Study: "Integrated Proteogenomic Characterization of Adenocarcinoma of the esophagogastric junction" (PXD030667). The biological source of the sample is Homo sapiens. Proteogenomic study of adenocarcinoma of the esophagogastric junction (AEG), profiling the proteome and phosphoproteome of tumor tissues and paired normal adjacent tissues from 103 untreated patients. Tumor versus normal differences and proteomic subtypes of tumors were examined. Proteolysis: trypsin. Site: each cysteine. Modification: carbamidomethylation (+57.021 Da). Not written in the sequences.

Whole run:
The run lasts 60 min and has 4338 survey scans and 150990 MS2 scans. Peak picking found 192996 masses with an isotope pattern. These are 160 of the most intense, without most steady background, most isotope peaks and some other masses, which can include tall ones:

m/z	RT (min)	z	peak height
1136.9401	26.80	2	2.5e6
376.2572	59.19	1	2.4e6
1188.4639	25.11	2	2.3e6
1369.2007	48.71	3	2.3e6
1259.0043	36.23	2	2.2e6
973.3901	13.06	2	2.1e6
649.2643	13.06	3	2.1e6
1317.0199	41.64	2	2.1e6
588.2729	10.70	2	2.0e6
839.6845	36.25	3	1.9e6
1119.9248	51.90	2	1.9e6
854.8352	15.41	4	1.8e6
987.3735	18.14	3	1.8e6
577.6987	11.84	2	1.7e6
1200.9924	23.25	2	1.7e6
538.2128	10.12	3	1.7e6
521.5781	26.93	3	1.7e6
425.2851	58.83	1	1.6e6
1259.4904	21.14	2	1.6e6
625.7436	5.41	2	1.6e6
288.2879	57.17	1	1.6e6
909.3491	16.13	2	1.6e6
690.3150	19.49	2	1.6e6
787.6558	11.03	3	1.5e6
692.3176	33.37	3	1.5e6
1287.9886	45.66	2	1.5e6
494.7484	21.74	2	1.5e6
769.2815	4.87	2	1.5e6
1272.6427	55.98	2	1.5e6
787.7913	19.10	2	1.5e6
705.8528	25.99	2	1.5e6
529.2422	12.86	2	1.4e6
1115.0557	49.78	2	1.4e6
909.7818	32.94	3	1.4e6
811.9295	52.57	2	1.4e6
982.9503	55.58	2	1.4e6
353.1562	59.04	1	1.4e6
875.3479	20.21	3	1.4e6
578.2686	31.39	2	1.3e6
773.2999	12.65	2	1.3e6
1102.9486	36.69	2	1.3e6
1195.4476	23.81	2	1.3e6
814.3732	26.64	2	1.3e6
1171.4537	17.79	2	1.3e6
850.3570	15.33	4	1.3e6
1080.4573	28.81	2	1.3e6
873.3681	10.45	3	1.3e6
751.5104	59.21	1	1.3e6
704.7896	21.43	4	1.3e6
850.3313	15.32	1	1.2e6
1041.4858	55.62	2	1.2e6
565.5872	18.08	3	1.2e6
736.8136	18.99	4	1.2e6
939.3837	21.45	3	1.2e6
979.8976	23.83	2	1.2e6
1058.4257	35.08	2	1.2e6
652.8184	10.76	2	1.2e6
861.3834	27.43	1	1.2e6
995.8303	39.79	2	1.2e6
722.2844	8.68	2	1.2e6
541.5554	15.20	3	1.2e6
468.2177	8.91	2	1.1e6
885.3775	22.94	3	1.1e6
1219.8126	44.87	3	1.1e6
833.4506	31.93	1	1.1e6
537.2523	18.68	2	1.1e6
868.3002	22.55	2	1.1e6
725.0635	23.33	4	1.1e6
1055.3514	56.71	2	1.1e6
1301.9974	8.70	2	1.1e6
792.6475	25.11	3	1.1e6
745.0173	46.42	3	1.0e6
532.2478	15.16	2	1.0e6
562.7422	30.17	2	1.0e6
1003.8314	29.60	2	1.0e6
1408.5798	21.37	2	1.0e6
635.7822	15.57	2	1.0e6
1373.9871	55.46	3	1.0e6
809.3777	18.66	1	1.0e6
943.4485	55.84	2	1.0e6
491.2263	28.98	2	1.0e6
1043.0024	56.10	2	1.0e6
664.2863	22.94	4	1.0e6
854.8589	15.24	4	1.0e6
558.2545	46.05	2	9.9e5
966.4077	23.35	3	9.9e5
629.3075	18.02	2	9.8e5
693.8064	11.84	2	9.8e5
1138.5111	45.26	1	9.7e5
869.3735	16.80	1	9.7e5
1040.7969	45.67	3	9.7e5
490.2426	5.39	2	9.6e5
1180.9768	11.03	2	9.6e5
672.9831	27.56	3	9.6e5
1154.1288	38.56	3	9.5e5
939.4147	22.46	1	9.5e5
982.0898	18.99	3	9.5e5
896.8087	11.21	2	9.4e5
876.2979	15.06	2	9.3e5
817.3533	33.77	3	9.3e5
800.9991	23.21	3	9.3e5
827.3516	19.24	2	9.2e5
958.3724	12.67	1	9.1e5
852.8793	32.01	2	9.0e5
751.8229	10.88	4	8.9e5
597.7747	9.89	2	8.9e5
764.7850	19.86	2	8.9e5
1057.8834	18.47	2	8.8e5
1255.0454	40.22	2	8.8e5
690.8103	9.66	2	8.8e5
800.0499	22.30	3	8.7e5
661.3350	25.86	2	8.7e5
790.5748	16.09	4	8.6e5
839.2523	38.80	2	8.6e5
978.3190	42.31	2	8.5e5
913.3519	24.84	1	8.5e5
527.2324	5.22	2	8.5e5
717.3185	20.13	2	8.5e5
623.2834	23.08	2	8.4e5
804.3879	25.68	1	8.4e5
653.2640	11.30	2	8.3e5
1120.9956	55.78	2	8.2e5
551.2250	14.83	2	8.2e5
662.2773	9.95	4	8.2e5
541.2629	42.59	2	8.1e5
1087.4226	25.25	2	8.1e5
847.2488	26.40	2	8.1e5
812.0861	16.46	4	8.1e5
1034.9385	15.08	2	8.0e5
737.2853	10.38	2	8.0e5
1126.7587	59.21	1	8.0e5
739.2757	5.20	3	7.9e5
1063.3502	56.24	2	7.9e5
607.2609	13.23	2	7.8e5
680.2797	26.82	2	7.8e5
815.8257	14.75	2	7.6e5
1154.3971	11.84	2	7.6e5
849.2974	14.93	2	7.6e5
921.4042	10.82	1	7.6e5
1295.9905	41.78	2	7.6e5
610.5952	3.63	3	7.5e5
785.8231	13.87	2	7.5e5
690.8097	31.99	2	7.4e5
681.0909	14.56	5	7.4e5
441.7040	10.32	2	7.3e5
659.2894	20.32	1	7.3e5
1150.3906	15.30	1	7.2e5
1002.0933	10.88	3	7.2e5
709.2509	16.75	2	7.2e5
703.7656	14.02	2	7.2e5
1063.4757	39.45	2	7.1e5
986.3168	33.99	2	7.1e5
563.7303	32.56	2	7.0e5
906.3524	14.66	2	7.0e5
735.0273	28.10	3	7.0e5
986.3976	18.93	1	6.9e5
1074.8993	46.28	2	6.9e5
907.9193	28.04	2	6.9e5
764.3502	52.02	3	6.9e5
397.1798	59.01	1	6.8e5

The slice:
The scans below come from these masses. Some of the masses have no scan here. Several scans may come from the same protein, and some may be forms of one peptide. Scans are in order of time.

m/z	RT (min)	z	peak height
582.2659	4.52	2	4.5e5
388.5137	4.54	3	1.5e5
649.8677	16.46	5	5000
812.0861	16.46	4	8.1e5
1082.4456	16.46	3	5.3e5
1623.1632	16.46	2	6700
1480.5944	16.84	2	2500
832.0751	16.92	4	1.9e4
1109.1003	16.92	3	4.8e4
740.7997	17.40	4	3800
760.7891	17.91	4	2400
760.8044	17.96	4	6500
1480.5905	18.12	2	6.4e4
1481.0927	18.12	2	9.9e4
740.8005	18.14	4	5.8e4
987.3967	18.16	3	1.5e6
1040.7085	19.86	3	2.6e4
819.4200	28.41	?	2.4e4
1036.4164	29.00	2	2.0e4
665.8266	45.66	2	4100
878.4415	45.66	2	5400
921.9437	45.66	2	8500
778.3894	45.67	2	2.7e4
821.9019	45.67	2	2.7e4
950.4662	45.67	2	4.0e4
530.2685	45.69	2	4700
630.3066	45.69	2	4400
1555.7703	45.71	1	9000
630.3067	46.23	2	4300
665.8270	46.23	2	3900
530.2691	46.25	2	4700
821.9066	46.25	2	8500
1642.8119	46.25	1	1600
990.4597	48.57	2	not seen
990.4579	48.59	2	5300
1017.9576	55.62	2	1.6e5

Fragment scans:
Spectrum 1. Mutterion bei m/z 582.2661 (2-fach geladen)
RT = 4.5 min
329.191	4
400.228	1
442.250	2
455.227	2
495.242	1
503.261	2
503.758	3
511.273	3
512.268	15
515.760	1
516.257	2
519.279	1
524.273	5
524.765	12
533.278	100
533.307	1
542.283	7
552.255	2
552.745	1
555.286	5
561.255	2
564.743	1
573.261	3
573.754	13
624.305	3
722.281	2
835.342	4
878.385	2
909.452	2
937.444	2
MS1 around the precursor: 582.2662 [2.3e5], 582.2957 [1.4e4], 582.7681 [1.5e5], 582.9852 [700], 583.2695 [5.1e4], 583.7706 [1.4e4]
Fragment annotation: y3 +GPR = 329.191; y5 +PE = 555.286; y6 +S[Phospho] = 722.281; y7 +R = 878.385; b3 +RER = 442.250; b6 +S[Phospho]PE = 835.342; y6-H3PO4 = 624.305; y8-H3PO4 = 909.452; y8-H3PO4++ = 455.227; b4-H3PO4 = 511.273; precursor-H3PO4++ = 533.278; precursor-H2O++ = 573.261; precursor-NH3++ = 573.754
Best hit: RERS[Phospho]PEGPR
Confidence in the match: 99%
Alternative assignments: n/a

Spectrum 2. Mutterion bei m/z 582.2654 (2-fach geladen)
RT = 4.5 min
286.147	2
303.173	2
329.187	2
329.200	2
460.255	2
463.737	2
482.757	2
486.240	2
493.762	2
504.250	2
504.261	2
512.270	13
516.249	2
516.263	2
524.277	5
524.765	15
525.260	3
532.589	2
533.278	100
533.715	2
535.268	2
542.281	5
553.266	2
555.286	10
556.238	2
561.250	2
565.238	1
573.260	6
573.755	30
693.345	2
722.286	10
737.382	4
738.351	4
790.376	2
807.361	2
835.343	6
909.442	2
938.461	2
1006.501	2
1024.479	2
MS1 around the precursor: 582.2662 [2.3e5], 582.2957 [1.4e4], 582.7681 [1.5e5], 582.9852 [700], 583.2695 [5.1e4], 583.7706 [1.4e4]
The same precursor as scan 1 and at about the same time. Recurring here: that scan's b6, y3, y5 and y6.
Fragment annotation: y3 +GPR = 329.187; y5 +PE = 555.286; y6 +S[Phospho] = 722.286; b2 +RE = 286.147; b6 = 835.343; y8-H3PO4 = 909.442; b6-H3PO4 = 737.382; precursor-H3PO4++ = 533.278; precursor-H2O++ = 573.260; precursor-NH3++ = 573.755
Best hit: RERS[Phospho]PEGPR
Confidence in the match: 99%
Alternative assignments: n/a

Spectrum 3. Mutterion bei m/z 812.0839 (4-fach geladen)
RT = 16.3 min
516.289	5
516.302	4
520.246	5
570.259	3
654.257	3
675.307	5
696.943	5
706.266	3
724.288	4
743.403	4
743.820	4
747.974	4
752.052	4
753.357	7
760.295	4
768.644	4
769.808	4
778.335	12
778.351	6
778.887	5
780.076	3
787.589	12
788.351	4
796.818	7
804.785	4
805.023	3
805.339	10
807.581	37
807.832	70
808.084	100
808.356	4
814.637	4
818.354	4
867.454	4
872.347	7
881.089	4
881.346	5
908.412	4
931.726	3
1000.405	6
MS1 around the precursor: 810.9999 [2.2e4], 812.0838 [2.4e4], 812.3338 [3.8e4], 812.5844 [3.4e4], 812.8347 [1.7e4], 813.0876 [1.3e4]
Fragment annotation: y7 = 753.357; y11++ = 570.259; y27+++ = 931.726; b12++ = 724.288; b16++ = 881.346; b12-H3PO4++ = 675.307; b16-H2O++ = 872.347; precursor-H3PO4++++ = 787.589; precursor-H2O++++ = 807.581; precursor-NH3++++ = 807.832; precursor-NH3++++ isotope = 808.084
Best hit: ERS[Phospho]PEGPREEEAAGGEEESPDSSPHGEASR
Confidence in the match: 55%
Alternative assignments: anything else (45%)

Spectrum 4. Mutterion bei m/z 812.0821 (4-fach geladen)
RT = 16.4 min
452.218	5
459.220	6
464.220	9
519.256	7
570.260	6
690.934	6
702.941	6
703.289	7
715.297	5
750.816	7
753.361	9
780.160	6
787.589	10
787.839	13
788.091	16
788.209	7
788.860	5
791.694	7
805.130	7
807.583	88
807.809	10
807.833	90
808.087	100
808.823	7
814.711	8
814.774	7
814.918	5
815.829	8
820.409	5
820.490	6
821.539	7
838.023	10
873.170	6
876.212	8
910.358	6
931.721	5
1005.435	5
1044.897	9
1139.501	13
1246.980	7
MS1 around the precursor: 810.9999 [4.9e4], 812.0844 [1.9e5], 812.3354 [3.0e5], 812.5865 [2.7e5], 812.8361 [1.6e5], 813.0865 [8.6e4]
Fragment annotation: y5 = 519.256; y9++ = 464.220; y11 +PD = 1139.501; y11++ = 570.260; b7 = 753.361; b19+++ = 702.941; b23++ = 1246.980; b4-H2O = 452.218; b19-H2O++ = 1044.897; precursor-H3PO4++++ = 787.589; precursor-H2O++++ = 807.583; precursor-NH3++++ = 807.833; precursor-H3PO4++++ isotope = 787.839; precursor-H3PO4++++ 2nd isotope = 788.091; precursor-NH3++++ isotope = 808.087
Best hit: ERSPEGPREEEAAGGEEES[Phospho]PDSSPHGEASR
Confidence in the match: 30%
Alternative assignments: ERS[Phospho]PEGPREEEAAGGEEESPDSSPHGEASR (30%); anything else (40%)

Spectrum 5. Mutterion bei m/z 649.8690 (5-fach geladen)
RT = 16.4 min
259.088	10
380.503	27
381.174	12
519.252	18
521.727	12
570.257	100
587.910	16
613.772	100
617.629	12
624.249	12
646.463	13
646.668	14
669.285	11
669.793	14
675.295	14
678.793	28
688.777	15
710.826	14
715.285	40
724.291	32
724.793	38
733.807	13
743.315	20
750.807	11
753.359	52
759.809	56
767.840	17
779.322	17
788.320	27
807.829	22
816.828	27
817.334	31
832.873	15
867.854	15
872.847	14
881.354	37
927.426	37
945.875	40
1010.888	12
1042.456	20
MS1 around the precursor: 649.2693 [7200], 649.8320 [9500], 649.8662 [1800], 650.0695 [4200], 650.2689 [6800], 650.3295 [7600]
Fragment annotation: y5 = 519.252; y7 +PH = 753.359; y9 +SS = 927.426; y10 +D = 1042.456; y10++ = 521.727; y11++ +P = 570.257; y11+++ = 380.503; y12++ +S = 613.772; b10++ = 624.249; b11++ +E = 688.777; b12++ +A = 724.291; b13++ +A = 759.809; b14++ +G = 788.320; b15++ +G = 816.828; b16++ +E = 881.354; b16+++ = 587.910; b17++ +E = 945.875; y13-H2O++ = 669.285; y14-H2O++ = 733.807; b12-H3PO4++ = 675.295; b12-H2O++ = 715.285; b13-H3PO4++ = 710.826; b13-H2O++ = 750.807; b14-H2O++ = 779.322; b15-H3PO4++ = 767.840; b15-H2O++ = 807.829; b16-NH3++ = 872.847; precursor-NH3^5 = 646.463; internal-PEGP = 381.174; precursor-NH3^5 isotope = 646.668; y13-H2O++ isotope = 669.793; b12++ isotope = 724.793; b15++ isotope = 817.334
Best hit: ERS[Phospho]PEGPREEEAAGGEEESPDSSPHGEASR
Confidence in the match: 90%
Alternative assignments: n/a

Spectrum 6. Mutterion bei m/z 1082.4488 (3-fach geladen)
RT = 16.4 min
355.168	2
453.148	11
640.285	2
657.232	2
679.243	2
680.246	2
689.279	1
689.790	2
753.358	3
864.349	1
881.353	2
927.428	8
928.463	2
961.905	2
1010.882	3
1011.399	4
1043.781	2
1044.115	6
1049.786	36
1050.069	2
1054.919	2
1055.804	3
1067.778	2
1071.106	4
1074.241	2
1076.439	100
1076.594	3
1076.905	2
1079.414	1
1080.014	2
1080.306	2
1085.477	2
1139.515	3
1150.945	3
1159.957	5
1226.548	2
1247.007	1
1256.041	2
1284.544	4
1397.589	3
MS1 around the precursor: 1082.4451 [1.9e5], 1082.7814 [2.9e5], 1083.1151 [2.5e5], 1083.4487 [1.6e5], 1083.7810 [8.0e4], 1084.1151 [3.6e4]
Same neutral mass as scan 5, at another charge and at about the same time. Recurring here: that scan's b16++, y7 and y9.
Fragment annotation: y7 = 753.358; y9 +SS = 927.428; y11 +PD = 1139.515; y12 +S = 1226.548; y17++ = 864.349; b3 +ERS[Phospho] = 453.148; b5 +PE = 679.243; b16++ = 881.353; b21++ = 1159.957; b23++ +SS = 1247.007; b3-H3PO4 = 355.168; b21-H2O++ = 1150.945; precursor-H3PO4+++ = 1049.786; precursor-H2O+++ = 1076.439
Best hit: ERS[Phospho]PEGPREEEAAGGEEESPDSSPHGEASR
Confidence in the match: 90%
Alternative assignments: n/a

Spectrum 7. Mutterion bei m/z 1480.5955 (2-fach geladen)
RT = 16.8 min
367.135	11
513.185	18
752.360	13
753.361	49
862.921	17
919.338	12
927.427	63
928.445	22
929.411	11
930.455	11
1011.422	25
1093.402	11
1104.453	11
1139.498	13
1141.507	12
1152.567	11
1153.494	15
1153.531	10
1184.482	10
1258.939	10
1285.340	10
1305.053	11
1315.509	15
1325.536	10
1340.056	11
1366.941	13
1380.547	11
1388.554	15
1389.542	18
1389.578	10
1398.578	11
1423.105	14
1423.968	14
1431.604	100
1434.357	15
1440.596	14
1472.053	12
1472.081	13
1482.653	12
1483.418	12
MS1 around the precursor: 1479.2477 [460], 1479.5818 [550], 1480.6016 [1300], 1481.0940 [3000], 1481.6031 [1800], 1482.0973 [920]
Fragment annotation: y9 = 927.427; y11 +PD = 1139.498; y26++ = 1388.554; b7 = 753.361; b9 +EE = 1011.422; b11 +AA = 1153.494; y25-NH3++ = 1315.509; precursor-H3PO4++ = 1431.604; precursor-NH3++ = 1472.081
Best hit: SPEGPREEEAAGGEEES[Phospho]PDSSPHGEASR
Confidence in the match: 55%
Alternative assignments: anything else (45%)

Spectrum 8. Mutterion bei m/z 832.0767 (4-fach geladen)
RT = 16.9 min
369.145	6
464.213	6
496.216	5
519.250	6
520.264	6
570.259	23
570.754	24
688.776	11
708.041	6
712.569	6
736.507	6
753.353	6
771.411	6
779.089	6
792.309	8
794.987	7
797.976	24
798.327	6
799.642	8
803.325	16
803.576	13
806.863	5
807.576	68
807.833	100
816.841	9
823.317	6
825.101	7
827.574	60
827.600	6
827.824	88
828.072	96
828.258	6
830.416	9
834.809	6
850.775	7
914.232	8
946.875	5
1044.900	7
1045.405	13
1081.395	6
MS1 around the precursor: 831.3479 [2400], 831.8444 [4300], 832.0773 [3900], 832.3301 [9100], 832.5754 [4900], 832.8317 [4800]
Compared with scan 5, this peptide measures about 79.97 Da heavier. Shared peaks include scan 5's b11++, b15++, y5, y7 and y11++.
Fragment annotation: y5 = 519.250; y7 +PH = 753.353; y9++ +SS = 464.213; y11++ +PD = 570.259; b11++ = 688.776; b15++ = 816.841; y15-H3PO4++ = 798.327; b15-H2O++ = 807.833; b19-H3PO4++ = 1044.900; precursor-H3PO4++++ = 807.576; precursor-H2O++++ = 827.574; precursor-NH3++++ = 827.824; precursor-NH3++++ isotope = 828.072; b19-H3PO4++ isotope = 1045.405
Best hit: ERS[Phospho]PEGPREEEAAGGEEES[Phospho]PDSSPHGEASR
Confidence in the match: 55%
Alternative assignments: anything else (45%)

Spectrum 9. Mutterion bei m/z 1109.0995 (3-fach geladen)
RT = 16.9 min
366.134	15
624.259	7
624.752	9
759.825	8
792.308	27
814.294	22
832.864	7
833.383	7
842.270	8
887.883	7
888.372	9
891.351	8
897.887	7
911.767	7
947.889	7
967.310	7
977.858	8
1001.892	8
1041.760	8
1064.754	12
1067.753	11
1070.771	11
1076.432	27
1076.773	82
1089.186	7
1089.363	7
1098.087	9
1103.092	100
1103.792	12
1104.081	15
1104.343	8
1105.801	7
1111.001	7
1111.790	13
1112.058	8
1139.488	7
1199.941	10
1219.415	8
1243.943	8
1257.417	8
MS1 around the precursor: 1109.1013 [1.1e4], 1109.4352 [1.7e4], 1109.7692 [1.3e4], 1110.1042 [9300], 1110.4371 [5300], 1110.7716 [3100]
Fragment annotation: y11 = 1139.488; b10++ = 624.259; b13++ +EAA = 759.825; b21++ = 1199.941; b18-NH3++ = 1001.892; precursor-H3PO4+++ = 1076.432; precursor-H2O+++ = 1103.092; precursor-H3PO4+++ isotope = 1076.773
Best hit: ERS[Phospho]PEGPREEEAAGGEEES[Phospho]PDSSPHGEASR
Confidence in the match: 35%
Alternative assignments: ERS[Phospho]PEGPREEEAAGGEEESPDSS[Phospho]PHGEASR (10%); ERS[Phospho]PEGPREEEAAGGEEESPDSSPHGEAS[Phospho]R (10%); anything else (45%)

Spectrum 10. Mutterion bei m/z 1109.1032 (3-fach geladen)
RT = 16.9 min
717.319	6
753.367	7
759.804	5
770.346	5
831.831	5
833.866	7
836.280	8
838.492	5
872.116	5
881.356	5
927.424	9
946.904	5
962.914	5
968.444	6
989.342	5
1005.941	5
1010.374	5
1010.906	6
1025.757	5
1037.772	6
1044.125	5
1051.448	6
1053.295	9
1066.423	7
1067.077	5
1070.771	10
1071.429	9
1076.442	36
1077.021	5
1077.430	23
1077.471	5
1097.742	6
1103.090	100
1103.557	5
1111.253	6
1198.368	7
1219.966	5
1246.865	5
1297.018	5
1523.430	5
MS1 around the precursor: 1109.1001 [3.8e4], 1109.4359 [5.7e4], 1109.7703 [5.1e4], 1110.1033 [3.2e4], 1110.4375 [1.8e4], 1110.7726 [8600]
Fragment annotation: y7 = 753.367; y9 +SS = 927.424; b13++ = 759.804; b16++ +GGE = 881.356; precursor-H3PO4+++ = 1076.442; precursor-H2O+++ = 1103.090
Best hit: ERS[Phospho]PEGPREEEAAGGEEES[Phospho]PDSSPHGEASR
Confidence in the match: 40%
Alternative assignments: ERS[Phospho]PEGPREEEAAGGEEESPDSS[Phospho]PHGEASR (10%); anything else (50%)

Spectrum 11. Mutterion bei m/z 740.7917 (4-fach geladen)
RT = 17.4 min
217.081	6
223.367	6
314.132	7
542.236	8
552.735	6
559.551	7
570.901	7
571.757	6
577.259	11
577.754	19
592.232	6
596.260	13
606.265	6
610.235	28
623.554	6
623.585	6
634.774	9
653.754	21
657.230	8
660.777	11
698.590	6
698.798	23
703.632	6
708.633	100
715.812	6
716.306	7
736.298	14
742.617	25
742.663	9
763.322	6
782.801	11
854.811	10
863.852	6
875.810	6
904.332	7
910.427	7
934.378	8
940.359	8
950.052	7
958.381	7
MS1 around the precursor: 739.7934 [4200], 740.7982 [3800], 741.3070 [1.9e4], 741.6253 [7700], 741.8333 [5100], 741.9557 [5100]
Fragment annotation: y11++ = 610.235; y12++ +S = 653.754; y14++ +EE = 782.801; y16++ +GE = 875.810; y17++ +G = 904.332; y27+++ = 958.381; b3 +SPE = 314.132; b11++ = 577.259; b14++ +GGE = 698.798; b15++ +E = 763.322; precursor-H3PO4++++ = 716.306; precursor-H2O++++ = 736.298
Best hit: SPEGPREEEAAGGEEESPDSS[Phospho]PHGEASR
Confidence in the match: 50%
Alternative assignments: SPEGPREEEAAGGEEESPDSSPHGEAS[Phospho]R (25%); SPEGPREEEAAGGEEESPDS[Phospho]SPHGEASR (10%)

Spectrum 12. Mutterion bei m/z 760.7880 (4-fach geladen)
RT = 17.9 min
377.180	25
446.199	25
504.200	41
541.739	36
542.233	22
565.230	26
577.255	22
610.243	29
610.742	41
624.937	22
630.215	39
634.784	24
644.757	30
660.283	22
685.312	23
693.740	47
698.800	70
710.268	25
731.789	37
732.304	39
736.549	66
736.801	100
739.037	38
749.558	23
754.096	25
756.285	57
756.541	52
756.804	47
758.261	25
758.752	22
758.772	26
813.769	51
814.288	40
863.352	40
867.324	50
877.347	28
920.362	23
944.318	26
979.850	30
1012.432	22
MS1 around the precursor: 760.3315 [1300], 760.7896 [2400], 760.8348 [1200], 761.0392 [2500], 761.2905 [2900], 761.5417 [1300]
Fragment annotation: y8 = 920.362; y9++ +S = 504.200; y11++ +PD = 610.243; y12++ +S[Phospho] = 693.740; y13++ +E = 758.261; y17++ = 944.318; y18++ +A = 979.850; y27++++ = 739.037; b7++ = 377.180; b10++ +EEA = 541.739; b11++ +A = 577.255; b14++ +GGE = 698.800; y12-H3PO4++ = 644.757; y14-H2O++ = 813.769; precursor-H2O++++ = 756.285; precursor-NH3++++ = 756.541; y11++ isotope = 610.742
Best hit: SPEGPREEEAAGGEEES[Phospho]PDSS[Phospho]PHGEASR
Confidence in the match: 45%
Alternative assignments: SPEGPREEEAAGGEEES[Phospho]PDSSPHGEAS[Phospho]R (35%); anything else (20%)

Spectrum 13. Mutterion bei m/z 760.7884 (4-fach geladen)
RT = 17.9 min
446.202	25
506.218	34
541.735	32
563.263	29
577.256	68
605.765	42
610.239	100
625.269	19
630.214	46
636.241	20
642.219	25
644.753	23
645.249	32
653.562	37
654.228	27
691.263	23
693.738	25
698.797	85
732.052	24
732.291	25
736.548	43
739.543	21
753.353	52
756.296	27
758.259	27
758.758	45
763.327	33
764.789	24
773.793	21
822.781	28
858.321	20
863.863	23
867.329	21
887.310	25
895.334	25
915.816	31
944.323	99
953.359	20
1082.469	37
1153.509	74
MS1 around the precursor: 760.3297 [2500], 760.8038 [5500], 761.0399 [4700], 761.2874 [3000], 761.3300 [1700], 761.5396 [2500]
Fragment annotation: y11++ = 610.239; y12++ +S[Phospho] = 693.738; y13++ +E = 758.259; y14++ +E = 822.781; y15++ +E = 887.310; y16++ +G = 915.816; y17++ +G = 944.323; y18+++ +A = 653.562; y23+++ = 858.321; b7 = 753.353; b9++ +EE = 506.218; b10 +A = 1082.469; b10++ = 541.735; b11 +A = 1153.509; b11++ = 577.256; b12++ +G = 605.765; b14++ +GE = 698.797; b15++ +E = 763.327; y12-H3PO4++ = 644.753; y14-H3PO4++ = 773.793; y17-H3PO4++ = 895.334; b13-H2O++ = 625.269; precursor-H2O++++ = 756.296; y12-H3PO4++ isotope = 645.249; y13++ isotope = 758.758
Best hit: SPEGPREEEAAGGEEES[Phospho]PDSS[Phospho]PHGEASR
Confidence in the match: 50%
Alternative assignments: SPEGPREEEAAGGEEES[Phospho]PDSSPHGEAS[Phospho]R (15%); SPEGPREEEAAGGEEES[Phospho]PDS[Phospho]SPHGEASR (15%); anything else (20%)

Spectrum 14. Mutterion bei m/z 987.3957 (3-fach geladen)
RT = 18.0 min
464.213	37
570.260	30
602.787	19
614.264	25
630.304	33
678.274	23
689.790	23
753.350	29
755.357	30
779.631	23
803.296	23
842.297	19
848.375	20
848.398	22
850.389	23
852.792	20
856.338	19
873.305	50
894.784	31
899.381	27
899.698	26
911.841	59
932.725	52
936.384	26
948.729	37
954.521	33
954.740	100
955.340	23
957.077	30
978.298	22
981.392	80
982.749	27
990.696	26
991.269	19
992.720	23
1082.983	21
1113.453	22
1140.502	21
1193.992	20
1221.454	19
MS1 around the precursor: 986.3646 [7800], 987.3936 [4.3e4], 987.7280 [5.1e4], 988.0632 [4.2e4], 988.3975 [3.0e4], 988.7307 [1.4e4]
Against scan 5, this peptide measures about 285.14 Da lighter. Recurring here: that scan's y7 and y11++. Moved by the same mass, divided by the ion's charge: that scan's b17++ to 803.296 (b15++ here).
Fragment annotation: y7 = 753.350; y9++ +SS = 464.213; y11++ +PD = 570.260; y13++ +ES = 678.274; b15++ = 803.296; b23++ = 1221.454; b14-H3PO4++ = 689.790; precursor-H3PO4+++ = 954.740; precursor-H2O+++ = 981.392
Best hit: S[Phospho]PEGPREEEAAGGEEESPDSSPHGEASR
Confidence in the match: 60%
Alternative assignments: anything else (40%)

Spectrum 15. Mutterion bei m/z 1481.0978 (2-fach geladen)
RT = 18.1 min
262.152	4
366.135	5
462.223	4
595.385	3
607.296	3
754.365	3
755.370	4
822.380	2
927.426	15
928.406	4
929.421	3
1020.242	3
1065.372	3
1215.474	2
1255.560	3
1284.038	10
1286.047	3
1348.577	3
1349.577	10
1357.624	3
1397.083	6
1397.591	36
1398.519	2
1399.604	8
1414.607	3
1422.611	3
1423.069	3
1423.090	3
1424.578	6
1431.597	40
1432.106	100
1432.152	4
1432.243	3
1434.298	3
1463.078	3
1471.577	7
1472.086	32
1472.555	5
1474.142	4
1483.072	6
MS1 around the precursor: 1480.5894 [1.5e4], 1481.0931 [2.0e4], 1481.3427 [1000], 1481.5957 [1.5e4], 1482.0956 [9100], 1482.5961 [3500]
Fragment annotation: y2 +SR = 262.152; y4 +EA = 462.223; y9 = 927.426; y24++ = 1255.560; y25++ +G = 1284.038; y26++ +E = 1348.577; y27++ +P = 1397.083; y8-H2O = 822.380; b11-H2O = 1215.474; precursor-H3PO4++ = 1431.597; precursor-H2O++ = 1471.577; precursor-NH3++ = 1472.086; y27++ isotope = 1397.591; precursor-H3PO4++ isotope = 1432.106
Best hit: S[Phospho]PEGPREEEAAGGEEESPDSSPHGEASR isolated at M+1
Confidence in the match: 65%
Alternative assignments: anything else (35%)

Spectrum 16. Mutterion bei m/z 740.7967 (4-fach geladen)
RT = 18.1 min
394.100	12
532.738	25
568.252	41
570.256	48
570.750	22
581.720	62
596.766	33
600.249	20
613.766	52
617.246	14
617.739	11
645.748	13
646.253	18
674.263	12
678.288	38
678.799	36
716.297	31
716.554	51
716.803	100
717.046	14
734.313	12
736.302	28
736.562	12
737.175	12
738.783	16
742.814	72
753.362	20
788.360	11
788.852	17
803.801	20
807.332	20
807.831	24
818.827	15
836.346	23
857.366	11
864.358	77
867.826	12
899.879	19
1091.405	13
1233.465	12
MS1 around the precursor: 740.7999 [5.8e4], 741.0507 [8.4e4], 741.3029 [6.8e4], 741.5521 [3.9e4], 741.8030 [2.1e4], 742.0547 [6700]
Relative to scan 5, the neutral mass is about 285.15 Da lighter. Recurring here: that scan's y7, y11++ and y12++. Moved by the same mass, divided by the ion's charge: that scan's b12++ to 581.720 (b10++ here), b13++ to 617.246 (b11++ here), b14++ to 645.748 (b12++ here), b15++ to 674.263 (b13++ here), b16++ to 738.783 (b14++ here).
Fragment annotation: y7 = 753.362; y11++ = 570.256; y12++ +S = 613.766; y13++ +E = 678.288; y14++ +E = 742.814; y15++ +E = 807.332; y17++ +GG = 864.358; y18++ +A = 899.879; y18+++ = 600.249; b3 +S[Phospho]PE = 394.100; b9 = 1091.405; b10++ +A = 581.720; b11 +A = 1233.465; b11++ = 617.246; b12++ +G = 645.748; b13++ +G = 674.263; b14++ +E = 738.783; b16++ +EE = 867.826; y14-NH3++ = 734.313; b10-H3PO4++ = 532.738; b11-H3PO4++ = 568.252; b12-H3PO4++ = 596.766; b16-H3PO4++ = 818.827; precursor-H3PO4++++ = 716.297; precursor-H2O++++ = 736.302; b12++ isotope = 646.253; y15++ isotope = 807.831
Best hit: S[Phospho]PEGPREEEAAGGEEESPDSSPHGEASR
Confidence in the match: 90%
Alternative assignments: n/a

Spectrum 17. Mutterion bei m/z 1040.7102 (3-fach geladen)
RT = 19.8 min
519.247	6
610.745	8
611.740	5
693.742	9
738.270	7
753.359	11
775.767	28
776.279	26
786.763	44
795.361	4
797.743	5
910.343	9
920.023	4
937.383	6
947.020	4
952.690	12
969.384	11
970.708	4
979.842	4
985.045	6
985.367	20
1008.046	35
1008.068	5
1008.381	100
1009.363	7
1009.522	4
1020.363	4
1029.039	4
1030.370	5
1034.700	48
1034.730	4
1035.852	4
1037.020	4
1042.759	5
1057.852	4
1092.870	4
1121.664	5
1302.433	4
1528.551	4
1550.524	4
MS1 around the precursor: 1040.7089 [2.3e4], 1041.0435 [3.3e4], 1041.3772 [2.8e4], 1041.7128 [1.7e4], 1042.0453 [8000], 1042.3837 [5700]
Fragment annotation: y5 = 519.247; y7 +PH = 753.359; y12++ = 693.742; y18++ = 979.842; y26+++ = 952.690; y27+++ +P = 985.045; b19-H3PO4++ = 1008.381; precursor-H3PO4+++ = 1008.046; precursor-H2O+++ = 1034.700
Best hit: S[Phospho]PEGPREEEAAGGEEES[Phospho]PDSS[Phospho]PHGEASR
Confidence in the match: 40%
Alternative assignments: S[Phospho]PEGPREEEAAGGEEESPDS[Phospho]S[Phospho]PHGEASR (10%); S[Phospho]PEGPREEEAAGGEEES[Phospho]PDS[Phospho]SPHGEASR (5%); anything else (45%)

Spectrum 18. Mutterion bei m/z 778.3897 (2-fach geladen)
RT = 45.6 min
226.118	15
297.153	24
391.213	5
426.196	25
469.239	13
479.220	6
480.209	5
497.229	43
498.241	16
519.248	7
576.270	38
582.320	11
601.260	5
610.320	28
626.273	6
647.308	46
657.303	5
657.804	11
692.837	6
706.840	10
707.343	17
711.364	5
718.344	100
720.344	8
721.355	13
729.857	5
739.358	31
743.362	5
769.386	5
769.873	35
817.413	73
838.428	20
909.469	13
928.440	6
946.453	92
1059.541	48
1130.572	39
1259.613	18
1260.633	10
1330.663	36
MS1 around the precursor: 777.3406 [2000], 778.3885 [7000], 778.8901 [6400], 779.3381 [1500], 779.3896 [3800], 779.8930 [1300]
Fragment annotation: y5 = 519.248; y6 +G = 576.270; y7 +A = 647.308; y8 +A = 718.344; y9 +V = 817.413; y10 +E = 946.453; y11 +I = 1059.541; y12 +A = 1130.572; y13 +E = 1259.613; y14 +A = 1330.663; y15++ +Q = 729.857; b2 +PQ = 226.118; b3 +A = 297.153; b4 +E = 426.196; b5 +A = 497.229; b6 +I = 610.320; b7 +E = 739.358; b8 +V = 838.428; b9 +A = 909.469; y10-H2O = 928.440; b5-H2O = 479.220; b5-NH3 = 480.209; b7-H2O = 721.355; a5 = 469.239; a6 = 582.320; a7 = 711.364; precursor-H2O++ = 769.386; precursor-NH3++ = 769.873
Best hit: PQAEAIEVAAGESAGR
Confidence in the match: 99%
Alternative assignments: n/a

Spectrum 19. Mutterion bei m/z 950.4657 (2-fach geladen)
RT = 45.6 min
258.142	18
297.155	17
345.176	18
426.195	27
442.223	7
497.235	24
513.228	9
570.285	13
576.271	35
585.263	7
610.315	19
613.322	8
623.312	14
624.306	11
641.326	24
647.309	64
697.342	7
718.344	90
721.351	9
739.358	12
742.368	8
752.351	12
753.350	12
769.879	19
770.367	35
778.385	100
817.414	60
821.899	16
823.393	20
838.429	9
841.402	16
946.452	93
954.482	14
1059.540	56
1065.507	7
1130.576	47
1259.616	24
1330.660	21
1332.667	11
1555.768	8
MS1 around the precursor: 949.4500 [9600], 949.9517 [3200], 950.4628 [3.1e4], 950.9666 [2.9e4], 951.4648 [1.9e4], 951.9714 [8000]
Relative to scan 18, this peptide measures about 344.15 Da heavier. The two peak together, so the shorter may have broken off the longer in the ion source. Shared peaks include that scan's y7, y8, y9, y10, y11, y12, y13 and y14. Moved by the same mass: scan 18's b6 to 954.482 (b10 here).
Fragment annotation: y6 = 576.271; y7 +A = 647.309; y8 +A = 718.344; y9 +V = 817.414; y10 +E = 946.452; y11 +I = 1059.540; y12 +A = 1130.576; y13 +E = 1259.616; y14 +A = 1330.660; y16 +PQ = 1555.768; y16++ = 778.385; y17++ +S = 821.899; b3 +GSL = 258.142; b4 +S = 345.176; b5 +P = 442.223; b6 +Q = 570.285; b7 +A = 641.326; b8 +E = 770.367; b9 +A = 841.402; b10 +I = 954.482; y15-NH3++ = 721.351; y16-NH3++ = 769.879; b7-H2O = 623.312; b8-H2O = 752.351; b9-H2O = 823.393; b11-H2O = 1065.507; a8 = 742.368; internal-PQA = 297.155; internal-PQAE = 426.195; internal-PQAEA = 497.235; internal-PQAEAI = 610.315
Best hit: GSLSPQAEAIEVAAGESAGR
Confidence in the match: 99%
Alternative assignments: n/a

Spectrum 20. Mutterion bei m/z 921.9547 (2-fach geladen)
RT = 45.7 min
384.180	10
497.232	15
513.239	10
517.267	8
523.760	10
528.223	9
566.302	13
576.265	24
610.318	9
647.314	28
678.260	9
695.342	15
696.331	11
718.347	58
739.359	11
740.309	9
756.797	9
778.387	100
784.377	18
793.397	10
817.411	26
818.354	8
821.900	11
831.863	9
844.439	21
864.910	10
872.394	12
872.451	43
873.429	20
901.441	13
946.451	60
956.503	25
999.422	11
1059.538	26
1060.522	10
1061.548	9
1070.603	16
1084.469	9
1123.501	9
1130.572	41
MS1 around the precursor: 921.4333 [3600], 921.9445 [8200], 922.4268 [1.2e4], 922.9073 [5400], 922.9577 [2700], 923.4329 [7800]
Against scan 19, the neutral mass is about 57.02 Da lighter. The two peak together, so the shorter may have broken off the longer in the ion source. Recurring here: scan 19's y7, y8, y9, y10, y11, y12, y16++ and y17++. Shifted by that mass: that scan's b9 to 784.377 (b8 here).
Fragment annotation: y6 = 576.265; y7 +A = 647.314; y8 +A = 718.347; y9 +V = 817.411; y10 +E = 946.451; y11 +I = 1059.538; y12 +A = 1130.572; y16++ = 778.387; y17++ +S = 821.900; b8 = 784.377; b7-H2O = 695.342; internal-PQAEA = 497.232; internal-PQAEAI = 610.318
Best hit: SLSPQAEAIEVAAGESAGR
Confidence in the match: 99%
Alternative assignments: n/a

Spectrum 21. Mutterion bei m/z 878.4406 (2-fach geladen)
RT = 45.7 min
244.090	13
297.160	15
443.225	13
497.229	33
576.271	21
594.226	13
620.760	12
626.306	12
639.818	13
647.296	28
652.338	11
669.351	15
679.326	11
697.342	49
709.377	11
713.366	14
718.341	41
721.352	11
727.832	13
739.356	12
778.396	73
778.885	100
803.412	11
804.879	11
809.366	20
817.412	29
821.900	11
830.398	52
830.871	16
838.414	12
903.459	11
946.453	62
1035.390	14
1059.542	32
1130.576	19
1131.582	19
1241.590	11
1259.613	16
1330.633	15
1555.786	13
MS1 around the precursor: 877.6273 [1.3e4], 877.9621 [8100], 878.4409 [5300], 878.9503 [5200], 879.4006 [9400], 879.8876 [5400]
Relative to scan 20, the neutral mass is about 87.03 Da lighter. The two peak together, so the shorter may have broken off the longer in the ion source. Recurring here: that scan's y6, y8, y9, y10, y11, y12, y16++ and y17++. Shifted by that mass: that scan's b8 to 697.342 (b7 here).
Fragment annotation: y6 = 576.271; y7 +A = 647.296; y8 +A = 718.341; y9 +V = 817.412; y10 +E = 946.453; y11 +I = 1059.542; y12 +A = 1130.576; y13 +E = 1259.613; y14 +A = 1330.633; y16 +PQ = 1555.786; y16++ = 778.396; y17++ +S = 821.900; b6 = 626.306; b7 +A = 697.342; y13-H2O = 1241.590; y15-NH3++ = 721.352; b7-H2O = 679.326; a7 = 669.351; internal-PQAEA = 497.229; y12 isotope = 1131.582
Best hit: LSPQAEAIEVAAGESAGR
Confidence in the match: 99%
Alternative assignments: n/a

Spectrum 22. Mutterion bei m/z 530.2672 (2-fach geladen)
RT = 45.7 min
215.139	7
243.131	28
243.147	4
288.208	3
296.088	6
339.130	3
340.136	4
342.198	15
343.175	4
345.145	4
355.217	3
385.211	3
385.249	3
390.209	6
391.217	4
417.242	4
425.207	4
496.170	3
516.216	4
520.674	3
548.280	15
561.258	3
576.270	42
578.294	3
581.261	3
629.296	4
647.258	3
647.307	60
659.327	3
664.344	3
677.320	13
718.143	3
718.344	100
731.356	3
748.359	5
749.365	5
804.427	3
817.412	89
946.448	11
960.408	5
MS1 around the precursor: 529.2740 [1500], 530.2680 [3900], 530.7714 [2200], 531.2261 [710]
Compared with scan 18, the neutral mass is about 496.24 Da lighter. The two peak together, so the shorter may have broken off the longer in the ion source. Shared peaks include that scan's y6, y7, y8, y9 and y10.
Fragment annotation: y4 = 390.209; y6 +GE = 576.270; y7 +A = 647.307; y8 +A = 718.344; y9 +V = 817.412; y10 +E = 946.448; b2 +IE = 243.131; b3 +V = 342.198; y7-H2O = 629.296; a2 = 215.139
Best hit: IEVAAGESAGR
Confidence in the match: 99%
Alternative assignments: n/a

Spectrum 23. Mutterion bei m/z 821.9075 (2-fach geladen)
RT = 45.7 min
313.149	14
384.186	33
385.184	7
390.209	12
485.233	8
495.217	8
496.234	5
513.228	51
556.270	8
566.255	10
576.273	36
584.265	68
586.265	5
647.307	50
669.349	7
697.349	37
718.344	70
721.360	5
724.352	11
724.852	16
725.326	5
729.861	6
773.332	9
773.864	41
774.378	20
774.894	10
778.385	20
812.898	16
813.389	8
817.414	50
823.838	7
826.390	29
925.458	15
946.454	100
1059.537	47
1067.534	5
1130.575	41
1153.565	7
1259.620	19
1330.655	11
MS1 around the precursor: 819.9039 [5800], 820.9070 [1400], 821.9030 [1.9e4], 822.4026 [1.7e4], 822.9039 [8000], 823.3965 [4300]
Against scan 18, this peptide measures about 87.04 Da heavier. The two peak together, so the shorter may have broken off the longer in the ion source. Recurring here: that scan's y8, y9, y10, y11, y12, y13, y14 and y15++. Moved by the same mass: that scan's b2 to 313.149 (b3 here), b3 to 384.186 (b4 here), b4 to 513.228 (b5 here), b5 to 584.265 (b6 here), b6 to 697.349 (b7 here).
Fragment annotation: y4 = 390.209; y6 +GE = 576.273; y7 +A = 647.307; y8 +A = 718.344; y9 +V = 817.414; y10 +E = 946.454; y11 +I = 1059.537; y12 +A = 1130.575; y13 +E = 1259.620; y14 +A = 1330.655; y15++ +Q = 729.861; y16++ +P = 778.385; b3 +SPQ = 313.149; b4 +A = 384.186; b5 +E = 513.228; b6 +A = 584.265; b7 +I = 697.349; b8 +E = 826.390; b9 +V = 925.458; b11 +AA = 1067.534; b5-H2O = 495.217; b6-H2O = 566.255; a5 = 485.233; a6 = 556.270; a7 = 669.349; precursor-H2O++ = 812.898; precursor-NH3++ = 813.389
Best hit: SPQAEAIEVAAGESAGR
Confidence in the match: 99%
Alternative assignments: n/a

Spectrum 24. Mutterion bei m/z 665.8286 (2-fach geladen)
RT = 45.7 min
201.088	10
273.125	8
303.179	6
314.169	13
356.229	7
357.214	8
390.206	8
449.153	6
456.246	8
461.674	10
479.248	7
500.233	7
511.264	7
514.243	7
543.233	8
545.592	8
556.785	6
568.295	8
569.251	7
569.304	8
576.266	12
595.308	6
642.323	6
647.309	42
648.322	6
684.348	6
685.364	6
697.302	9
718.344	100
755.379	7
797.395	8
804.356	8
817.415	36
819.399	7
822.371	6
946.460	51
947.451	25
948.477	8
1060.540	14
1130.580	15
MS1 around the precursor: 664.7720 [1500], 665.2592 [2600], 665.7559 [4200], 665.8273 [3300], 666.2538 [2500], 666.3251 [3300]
Relative to scan 18, the neutral mass is about 225.12 Da lighter. The two peak together, so the shorter may have broken off the longer in the ion source. Recurring here: that scan's y6, y7, y8, y9, y10 and y12. Shifted by that mass: scan 18's b7 to 514.243 (b5 here), b9 to 684.348 (b7 here).
Fragment annotation: y3 +AGR = 303.179; y4 +S = 390.206; y6 +GE = 576.266; y7 +A = 647.309; y8 +A = 718.344; y9 +V = 817.415; y10 +E = 946.460; y12 +AI = 1130.580; b2 +AE = 201.088; b5 +AIE = 514.243; b7 +VA = 684.348; b8 +A = 755.379; y12-H2O++ = 556.785; b6-H2O = 595.308; internal-EAI = 314.169
Best hit: AEAIEVAAGESAGR
Confidence in the match: 99%
Alternative assignments: n/a

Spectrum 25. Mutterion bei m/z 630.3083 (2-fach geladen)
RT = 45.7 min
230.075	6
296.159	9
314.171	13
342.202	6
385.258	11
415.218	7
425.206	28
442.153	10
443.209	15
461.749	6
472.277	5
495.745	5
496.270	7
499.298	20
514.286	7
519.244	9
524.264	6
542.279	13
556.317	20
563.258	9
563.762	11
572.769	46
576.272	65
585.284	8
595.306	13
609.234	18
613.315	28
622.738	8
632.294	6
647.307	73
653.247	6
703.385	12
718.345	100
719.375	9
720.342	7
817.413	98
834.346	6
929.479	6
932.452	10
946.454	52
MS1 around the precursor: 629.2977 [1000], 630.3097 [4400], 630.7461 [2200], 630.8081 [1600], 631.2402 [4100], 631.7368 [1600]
Compared with scan 24, the neutral mass is about 71.04 Da lighter. The peaks in common include scan 24's y6, y7, y8, y9 and y10. Shifted by that mass: that scan's b5 to 443.209 (b4 here), b7 to 613.315 (b6 here).
Fragment annotation: y5 = 519.244; y6 +G = 576.272; y7 +A = 647.307; y8 +A = 718.345; y9 +V = 817.413; y10 +E = 946.454; b3 +EAI = 314.171; b4 +E = 443.209; b5 +V = 542.279; b6 +A = 613.315; b3-H2O = 296.159; b4-H2O = 425.206; b5-H2O = 524.264; b6-H2O = 595.306; a4 = 415.218; a5 = 514.286; internal-IEV = 342.202
Best hit: EAIEVAAGESAGR
Confidence in the match: 99%
Alternative assignments: n/a

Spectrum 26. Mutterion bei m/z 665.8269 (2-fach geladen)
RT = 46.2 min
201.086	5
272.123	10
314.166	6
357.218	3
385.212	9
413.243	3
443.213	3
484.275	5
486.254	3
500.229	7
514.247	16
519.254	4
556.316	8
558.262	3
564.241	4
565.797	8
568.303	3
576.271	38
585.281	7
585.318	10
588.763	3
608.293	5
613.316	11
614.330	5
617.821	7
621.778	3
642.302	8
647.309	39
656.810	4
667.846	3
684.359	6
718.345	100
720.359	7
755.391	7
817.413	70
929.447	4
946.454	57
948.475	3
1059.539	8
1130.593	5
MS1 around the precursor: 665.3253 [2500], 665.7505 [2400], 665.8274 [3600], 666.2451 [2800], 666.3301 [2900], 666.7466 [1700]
Same precursor as scan 24. The peaks in common include scan 24's b5, b7, b8, y6, y7, y8, y9 and y10.
Fragment annotation: y5 = 519.254; y6 +G = 576.271; y7 +A = 647.309; y8 +A = 718.345; y9 +V = 817.413; y10 +E = 946.454; y11 +I = 1059.539; y12++ +A = 565.797; b2 +AE = 201.086; b3 +A = 272.123; b4 +I = 385.212; b5 +E = 514.247; b6 +V = 613.316; b7 +A = 684.359; b8 +A = 755.391; y6-H2O = 558.262; a5 = 486.254; a6 = 585.318; internal-EAIE = 443.213
Best hit: AEAIEVAAGESAGR
Confidence in the match: 99%
Alternative assignments: n/a

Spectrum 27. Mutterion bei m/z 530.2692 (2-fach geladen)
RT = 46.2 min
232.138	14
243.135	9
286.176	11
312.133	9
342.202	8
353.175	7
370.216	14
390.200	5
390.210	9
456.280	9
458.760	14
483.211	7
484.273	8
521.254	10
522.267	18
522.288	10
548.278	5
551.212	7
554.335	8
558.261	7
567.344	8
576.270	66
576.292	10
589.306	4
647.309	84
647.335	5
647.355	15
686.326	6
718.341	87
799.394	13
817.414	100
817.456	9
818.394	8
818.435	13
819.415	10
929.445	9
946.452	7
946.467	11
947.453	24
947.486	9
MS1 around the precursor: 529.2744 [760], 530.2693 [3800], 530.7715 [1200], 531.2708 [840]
The same precursor as scan 22. The peaks in common include scan 22's b2, b3, y4, y6, y7, y8, y9 and y10.
Fragment annotation: y2 +GR = 232.138; y4 +SA = 390.210; y6 +GE = 576.270; y7 +A = 647.309; y8 +A = 718.341; y9 +V = 817.414; y10 +E = 946.452; b2 +IE = 243.135; b3 +V = 342.202; b5 +AA = 484.273; y6-H2O = 558.261; y9-H2O = 799.394; y10-NH3 = 929.445; a5 = 456.280
Best hit: IEVAAGESAGR
Confidence in the match: 99%
Alternative assignments: n/a

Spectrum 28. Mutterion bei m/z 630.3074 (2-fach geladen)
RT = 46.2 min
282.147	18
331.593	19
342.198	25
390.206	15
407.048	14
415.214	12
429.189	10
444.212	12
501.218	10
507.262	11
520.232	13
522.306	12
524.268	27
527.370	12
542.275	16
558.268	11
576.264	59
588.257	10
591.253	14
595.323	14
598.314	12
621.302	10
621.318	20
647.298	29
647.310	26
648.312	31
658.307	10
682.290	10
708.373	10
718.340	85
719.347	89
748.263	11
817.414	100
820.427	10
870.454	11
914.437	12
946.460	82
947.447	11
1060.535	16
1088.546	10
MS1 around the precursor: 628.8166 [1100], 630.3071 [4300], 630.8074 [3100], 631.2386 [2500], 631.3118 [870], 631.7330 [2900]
The same precursor as scan 25. Recurring here: scan 25's b5, y6, y7, y8, y9 and y10.
Fragment annotation: y4 = 390.206; y6 +GE = 576.264; y7 +A = 647.310; y8 +A = 718.340; y9 +V = 817.414; y10 +E = 946.460; b5 = 542.275; y6-H2O = 558.268; b5-H2O = 524.268; precursor-H2O++ = 621.302; internal-IEV = 342.198
Best hit: EAIEVAAGESAGR
Confidence in the match: 99%
Alternative assignments: n/a

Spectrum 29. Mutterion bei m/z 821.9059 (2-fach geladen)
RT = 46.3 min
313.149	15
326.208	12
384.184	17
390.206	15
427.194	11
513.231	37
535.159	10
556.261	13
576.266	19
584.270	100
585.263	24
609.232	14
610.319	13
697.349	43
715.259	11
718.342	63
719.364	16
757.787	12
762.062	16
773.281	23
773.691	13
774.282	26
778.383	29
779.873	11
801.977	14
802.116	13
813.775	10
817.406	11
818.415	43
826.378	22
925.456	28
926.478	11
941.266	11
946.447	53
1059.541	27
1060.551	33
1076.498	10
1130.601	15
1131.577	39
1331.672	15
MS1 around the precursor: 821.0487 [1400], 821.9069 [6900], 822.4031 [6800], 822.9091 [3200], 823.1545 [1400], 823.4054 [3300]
The same precursor as scan 23. Recurring here: scan 23's y4, y6, y8, y9, y10, y11, y12 and y16++.
Fragment annotation: y4 = 390.206; y6 +GE = 576.266; y8 +AA = 718.342; y9 +V = 817.406; y10 +E = 946.447; y11 +I = 1059.541; y12 +A = 1130.601; y16++ = 778.383; b3 +SPQ = 313.149; b4 +A = 384.184; b5 +E = 513.231; b6 +A = 584.270; b7 +I = 697.349; b8 +E = 826.378; b9 +V = 925.456; internal-PQAEAI = 610.319; y11 isotope = 1060.551
Best hit: SPQAEAIEVAAGESAGR
Confidence in the match: 99%
Alternative assignments: n/a

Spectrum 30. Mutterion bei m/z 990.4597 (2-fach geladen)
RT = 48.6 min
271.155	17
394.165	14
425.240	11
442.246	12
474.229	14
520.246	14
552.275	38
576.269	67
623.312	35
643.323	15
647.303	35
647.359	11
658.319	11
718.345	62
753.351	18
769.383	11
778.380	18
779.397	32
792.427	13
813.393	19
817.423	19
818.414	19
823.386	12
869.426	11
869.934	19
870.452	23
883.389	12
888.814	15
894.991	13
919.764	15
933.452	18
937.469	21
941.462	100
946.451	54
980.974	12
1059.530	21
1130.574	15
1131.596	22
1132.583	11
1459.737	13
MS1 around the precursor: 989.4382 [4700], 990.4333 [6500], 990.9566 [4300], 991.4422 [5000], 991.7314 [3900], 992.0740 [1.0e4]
Against scan 19, this peptide measures about 79.99 Da heavier. Recurring here: that scan's y6, y7, y8, y9, y10, y11, y12 and y16++.
Fragment annotation: y6 = 576.269; y7 +A = 647.303; y8 +A = 718.345; y9 +V = 817.423; y10 +E = 946.451; y11 +I = 1059.530; y12 +A = 1130.574; y16++ = 778.380; y16-H2O++ = 769.383; y18-H3PO4++ = 869.426; b6-H3PO4 = 552.275; b7-H3PO4 = 623.312; b9-H3PO4 = 823.386; precursor-H3PO4++ = 941.462; y18-H3PO4++ isotope = 869.934
Best hit: GSLS[Phospho]PQAEAIEVAAGESAGR
Confidence in the match: 90%
Alternative assignments: GS[Phospho]LSPQAEAIEVAAGESAGR (5%)

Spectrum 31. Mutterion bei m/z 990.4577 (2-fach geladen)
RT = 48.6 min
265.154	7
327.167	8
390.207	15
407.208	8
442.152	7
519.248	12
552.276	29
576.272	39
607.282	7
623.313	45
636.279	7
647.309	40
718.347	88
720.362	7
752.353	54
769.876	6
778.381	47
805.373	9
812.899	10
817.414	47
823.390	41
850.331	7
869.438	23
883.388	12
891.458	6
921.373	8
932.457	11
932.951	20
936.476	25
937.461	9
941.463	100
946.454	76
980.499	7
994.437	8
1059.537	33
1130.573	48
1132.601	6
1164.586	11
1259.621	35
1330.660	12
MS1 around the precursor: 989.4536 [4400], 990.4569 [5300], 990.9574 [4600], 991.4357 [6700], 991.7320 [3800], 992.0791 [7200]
Same precursor as scan 30 and at about the same time. Recurring here: scan 30's y6, y7, y8, y9, y10, y11, y12 and y16++.
Fragment annotation: y4 = 390.207; y5 +E = 519.248; y6 +G = 576.272; y7 +A = 647.309; y8 +A = 718.347; y9 +V = 817.414; y10 +E = 946.454; y11 +I = 1059.537; y12 +A = 1130.573; y13 +E = 1259.621; y14 +A = 1330.660; y16++ +PQ = 778.381; b8 = 850.331; b9 +A = 921.373; y16-NH3++ = 769.876; y17-H3PO4++ = 812.899; y18-H3PO4++ = 869.438; b4-H3PO4 = 327.167; b6-H3PO4 = 552.276; b7-H3PO4 = 623.313; b8-H3PO4 = 752.353; b9-H3PO4 = 823.390; b10-H3PO4 = 936.476; b12-H3PO4 = 1164.586; precursor-H3PO4++ = 941.463
Best hit: GSLS[Phospho]PQAEAIEVAAGESAGR
Confidence in the match: 98%
Alternative assignments: n/a

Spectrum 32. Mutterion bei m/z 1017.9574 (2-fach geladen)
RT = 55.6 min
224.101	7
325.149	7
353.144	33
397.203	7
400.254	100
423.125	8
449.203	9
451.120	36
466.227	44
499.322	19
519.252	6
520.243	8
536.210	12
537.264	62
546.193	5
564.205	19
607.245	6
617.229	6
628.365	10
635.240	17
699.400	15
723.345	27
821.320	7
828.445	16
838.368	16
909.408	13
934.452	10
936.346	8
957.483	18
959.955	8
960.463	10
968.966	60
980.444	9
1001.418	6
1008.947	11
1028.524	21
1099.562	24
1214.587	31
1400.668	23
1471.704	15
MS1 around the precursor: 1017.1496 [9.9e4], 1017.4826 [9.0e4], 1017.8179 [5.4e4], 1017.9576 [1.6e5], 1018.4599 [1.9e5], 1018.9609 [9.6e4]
Fragment annotation: y4 = 400.254; y5 +V = 499.322; y6 +E = 628.365; y7 +A = 699.400; y8 +E = 828.445; y9 +E = 957.483; y10 +A = 1028.524; y11 +A = 1099.562; y12 +D = 1214.587; y13 +W = 1400.668; y14 +A = 1471.704; y18++ = 934.452; b4 = 451.120; b5 +L = 564.205; b6 +A = 635.240; b7 +W = 821.320; b8 +D = 936.346; b3-H3PO4 = 224.101; b4-H3PO4 = 353.144; b5-H3PO4 = 466.227; b5-H2O = 546.193; b6-H3PO4 = 537.264; b6-H2O = 617.229; b7-H3PO4 = 723.345; b8-H3PO4 = 838.368; b9-H3PO4 = 909.408; b10-H3PO4 = 980.444; a4 = 423.125; a5 = 536.210; a6 = 607.245; precursor-H3PO4++ = 968.966; precursor-H2O++ = 1008.947
Best hit: S[Phospho]PGELAWDAAEEAEVPGVK
Confidence in the match: 99%
Alternative assignments: n/a

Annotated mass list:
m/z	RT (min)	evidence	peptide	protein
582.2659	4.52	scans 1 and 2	RERS[Phospho]PEGPR	CLIC6
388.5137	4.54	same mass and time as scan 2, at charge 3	RERS[Phospho]PEGPR	CLIC6
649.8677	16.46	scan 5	ERS[Phospho]PEGPREEEAAGGEEESPDSSPHGEASR	CLIC6
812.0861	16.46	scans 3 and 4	ERS[Phospho]PEGPREEEAAGGEEESPDSSPHGEASR (uncertain)	CLIC6, if the peptide is right
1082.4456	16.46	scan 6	ERS[Phospho]PEGPREEEAAGGEEESPDSSPHGEASR	CLIC6
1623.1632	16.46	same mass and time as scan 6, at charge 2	ERS[Phospho]PEGPREEEAAGGEEESPDSSPHGEASR	CLIC6
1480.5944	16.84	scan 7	SPEGPREEEAAGGEEES[Phospho]PDSSPHGEASR (uncertain)	CLIC6, if the peptide is right
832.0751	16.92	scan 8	ERS[Phospho]PEGPREEEAAGGEEES[Phospho]PDSSPHGEASR (uncertain)	CLIC6, if the peptide is right
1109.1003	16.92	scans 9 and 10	ERS[Phospho]PEGPREEEAAGGEEES[Phospho]PDSSPHGEASR (only a guess)	CLIC6, if the peptide is right
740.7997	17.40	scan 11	SPEGPREEEAAGGEEESPDSS[Phospho]PHGEASR (site uncertain)	CLIC6
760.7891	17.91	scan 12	SPEGPREEEAAGGEEES[Phospho]PDSS[Phospho]PHGEASR (only a guess)	CLIC6, if the peptide is right
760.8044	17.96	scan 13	SPEGPREEEAAGGEEES[Phospho]PDSS[Phospho]PHGEASR (only a guess)	CLIC6, if the peptide is right
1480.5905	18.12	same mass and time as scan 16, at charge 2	S[Phospho]PEGPREEEAAGGEEESPDSSPHGEASR	CLIC6
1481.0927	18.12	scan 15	S[Phospho]PEGPREEEAAGGEEESPDSSPHGEASR isolated at M+1 (uncertain)	CLIC6, if the peptide is right
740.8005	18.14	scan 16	S[Phospho]PEGPREEEAAGGEEESPDSSPHGEASR	CLIC6
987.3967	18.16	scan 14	S[Phospho]PEGPREEEAAGGEEESPDSSPHGEASR (uncertain)	CLIC6, if the peptide is right
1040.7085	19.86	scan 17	S[Phospho]PEGPREEEAAGGEEES[Phospho]PDSS[Phospho]PHGEASR (only a guess)	CLIC6, if the peptide is right
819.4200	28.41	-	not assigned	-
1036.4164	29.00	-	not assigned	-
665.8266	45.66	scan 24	AEAIEVAAGESAGR	CLIC6
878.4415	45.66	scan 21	LSPQAEAIEVAAGESAGR	CLIC6
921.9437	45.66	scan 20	SLSPQAEAIEVAAGESAGR	CLIC6
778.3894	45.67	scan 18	PQAEAIEVAAGESAGR	CLIC6
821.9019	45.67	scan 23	SPQAEAIEVAAGESAGR	CLIC6
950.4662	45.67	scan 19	GSLSPQAEAIEVAAGESAGR	CLIC6
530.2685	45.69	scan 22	IEVAAGESAGR	CLIC6
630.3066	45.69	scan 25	EAIEVAAGESAGR	CLIC6
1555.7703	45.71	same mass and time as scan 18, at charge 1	PQAEAIEVAAGESAGR	CLIC6
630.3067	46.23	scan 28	EAIEVAAGESAGR	CLIC6
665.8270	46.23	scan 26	AEAIEVAAGESAGR	CLIC6
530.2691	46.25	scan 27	IEVAAGESAGR	CLIC6
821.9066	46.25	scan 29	SPQAEAIEVAAGESAGR	CLIC6
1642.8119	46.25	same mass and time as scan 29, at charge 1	SPQAEAIEVAAGESAGR	CLIC6
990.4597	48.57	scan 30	GSLS[Phospho]PQAEAIEVAAGESAGR (site uncertain)	CLIC6
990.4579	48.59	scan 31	GSLS[Phospho]PQAEAIEVAAGESAGR	CLIC6
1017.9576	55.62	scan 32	S[Phospho]PGELAWDAAEEAEVPGVK	CLIC6

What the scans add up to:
- Scans 1, 2, 5, 6, 11, 16, 18, 19, 20, 21, 22, 23, 24, 25, 26, 27, 28, 29, 30, 31 and 32: 12 peptides of Chloride intracellular channel protein 6 (CLIC6, Q96NY7). These scans cover residues 302-340 and 374-404 of its 704 residues. Scans 3, 4, 7, 8, 9, 10, 12, 13, 14, 15 and 17 may belong here too.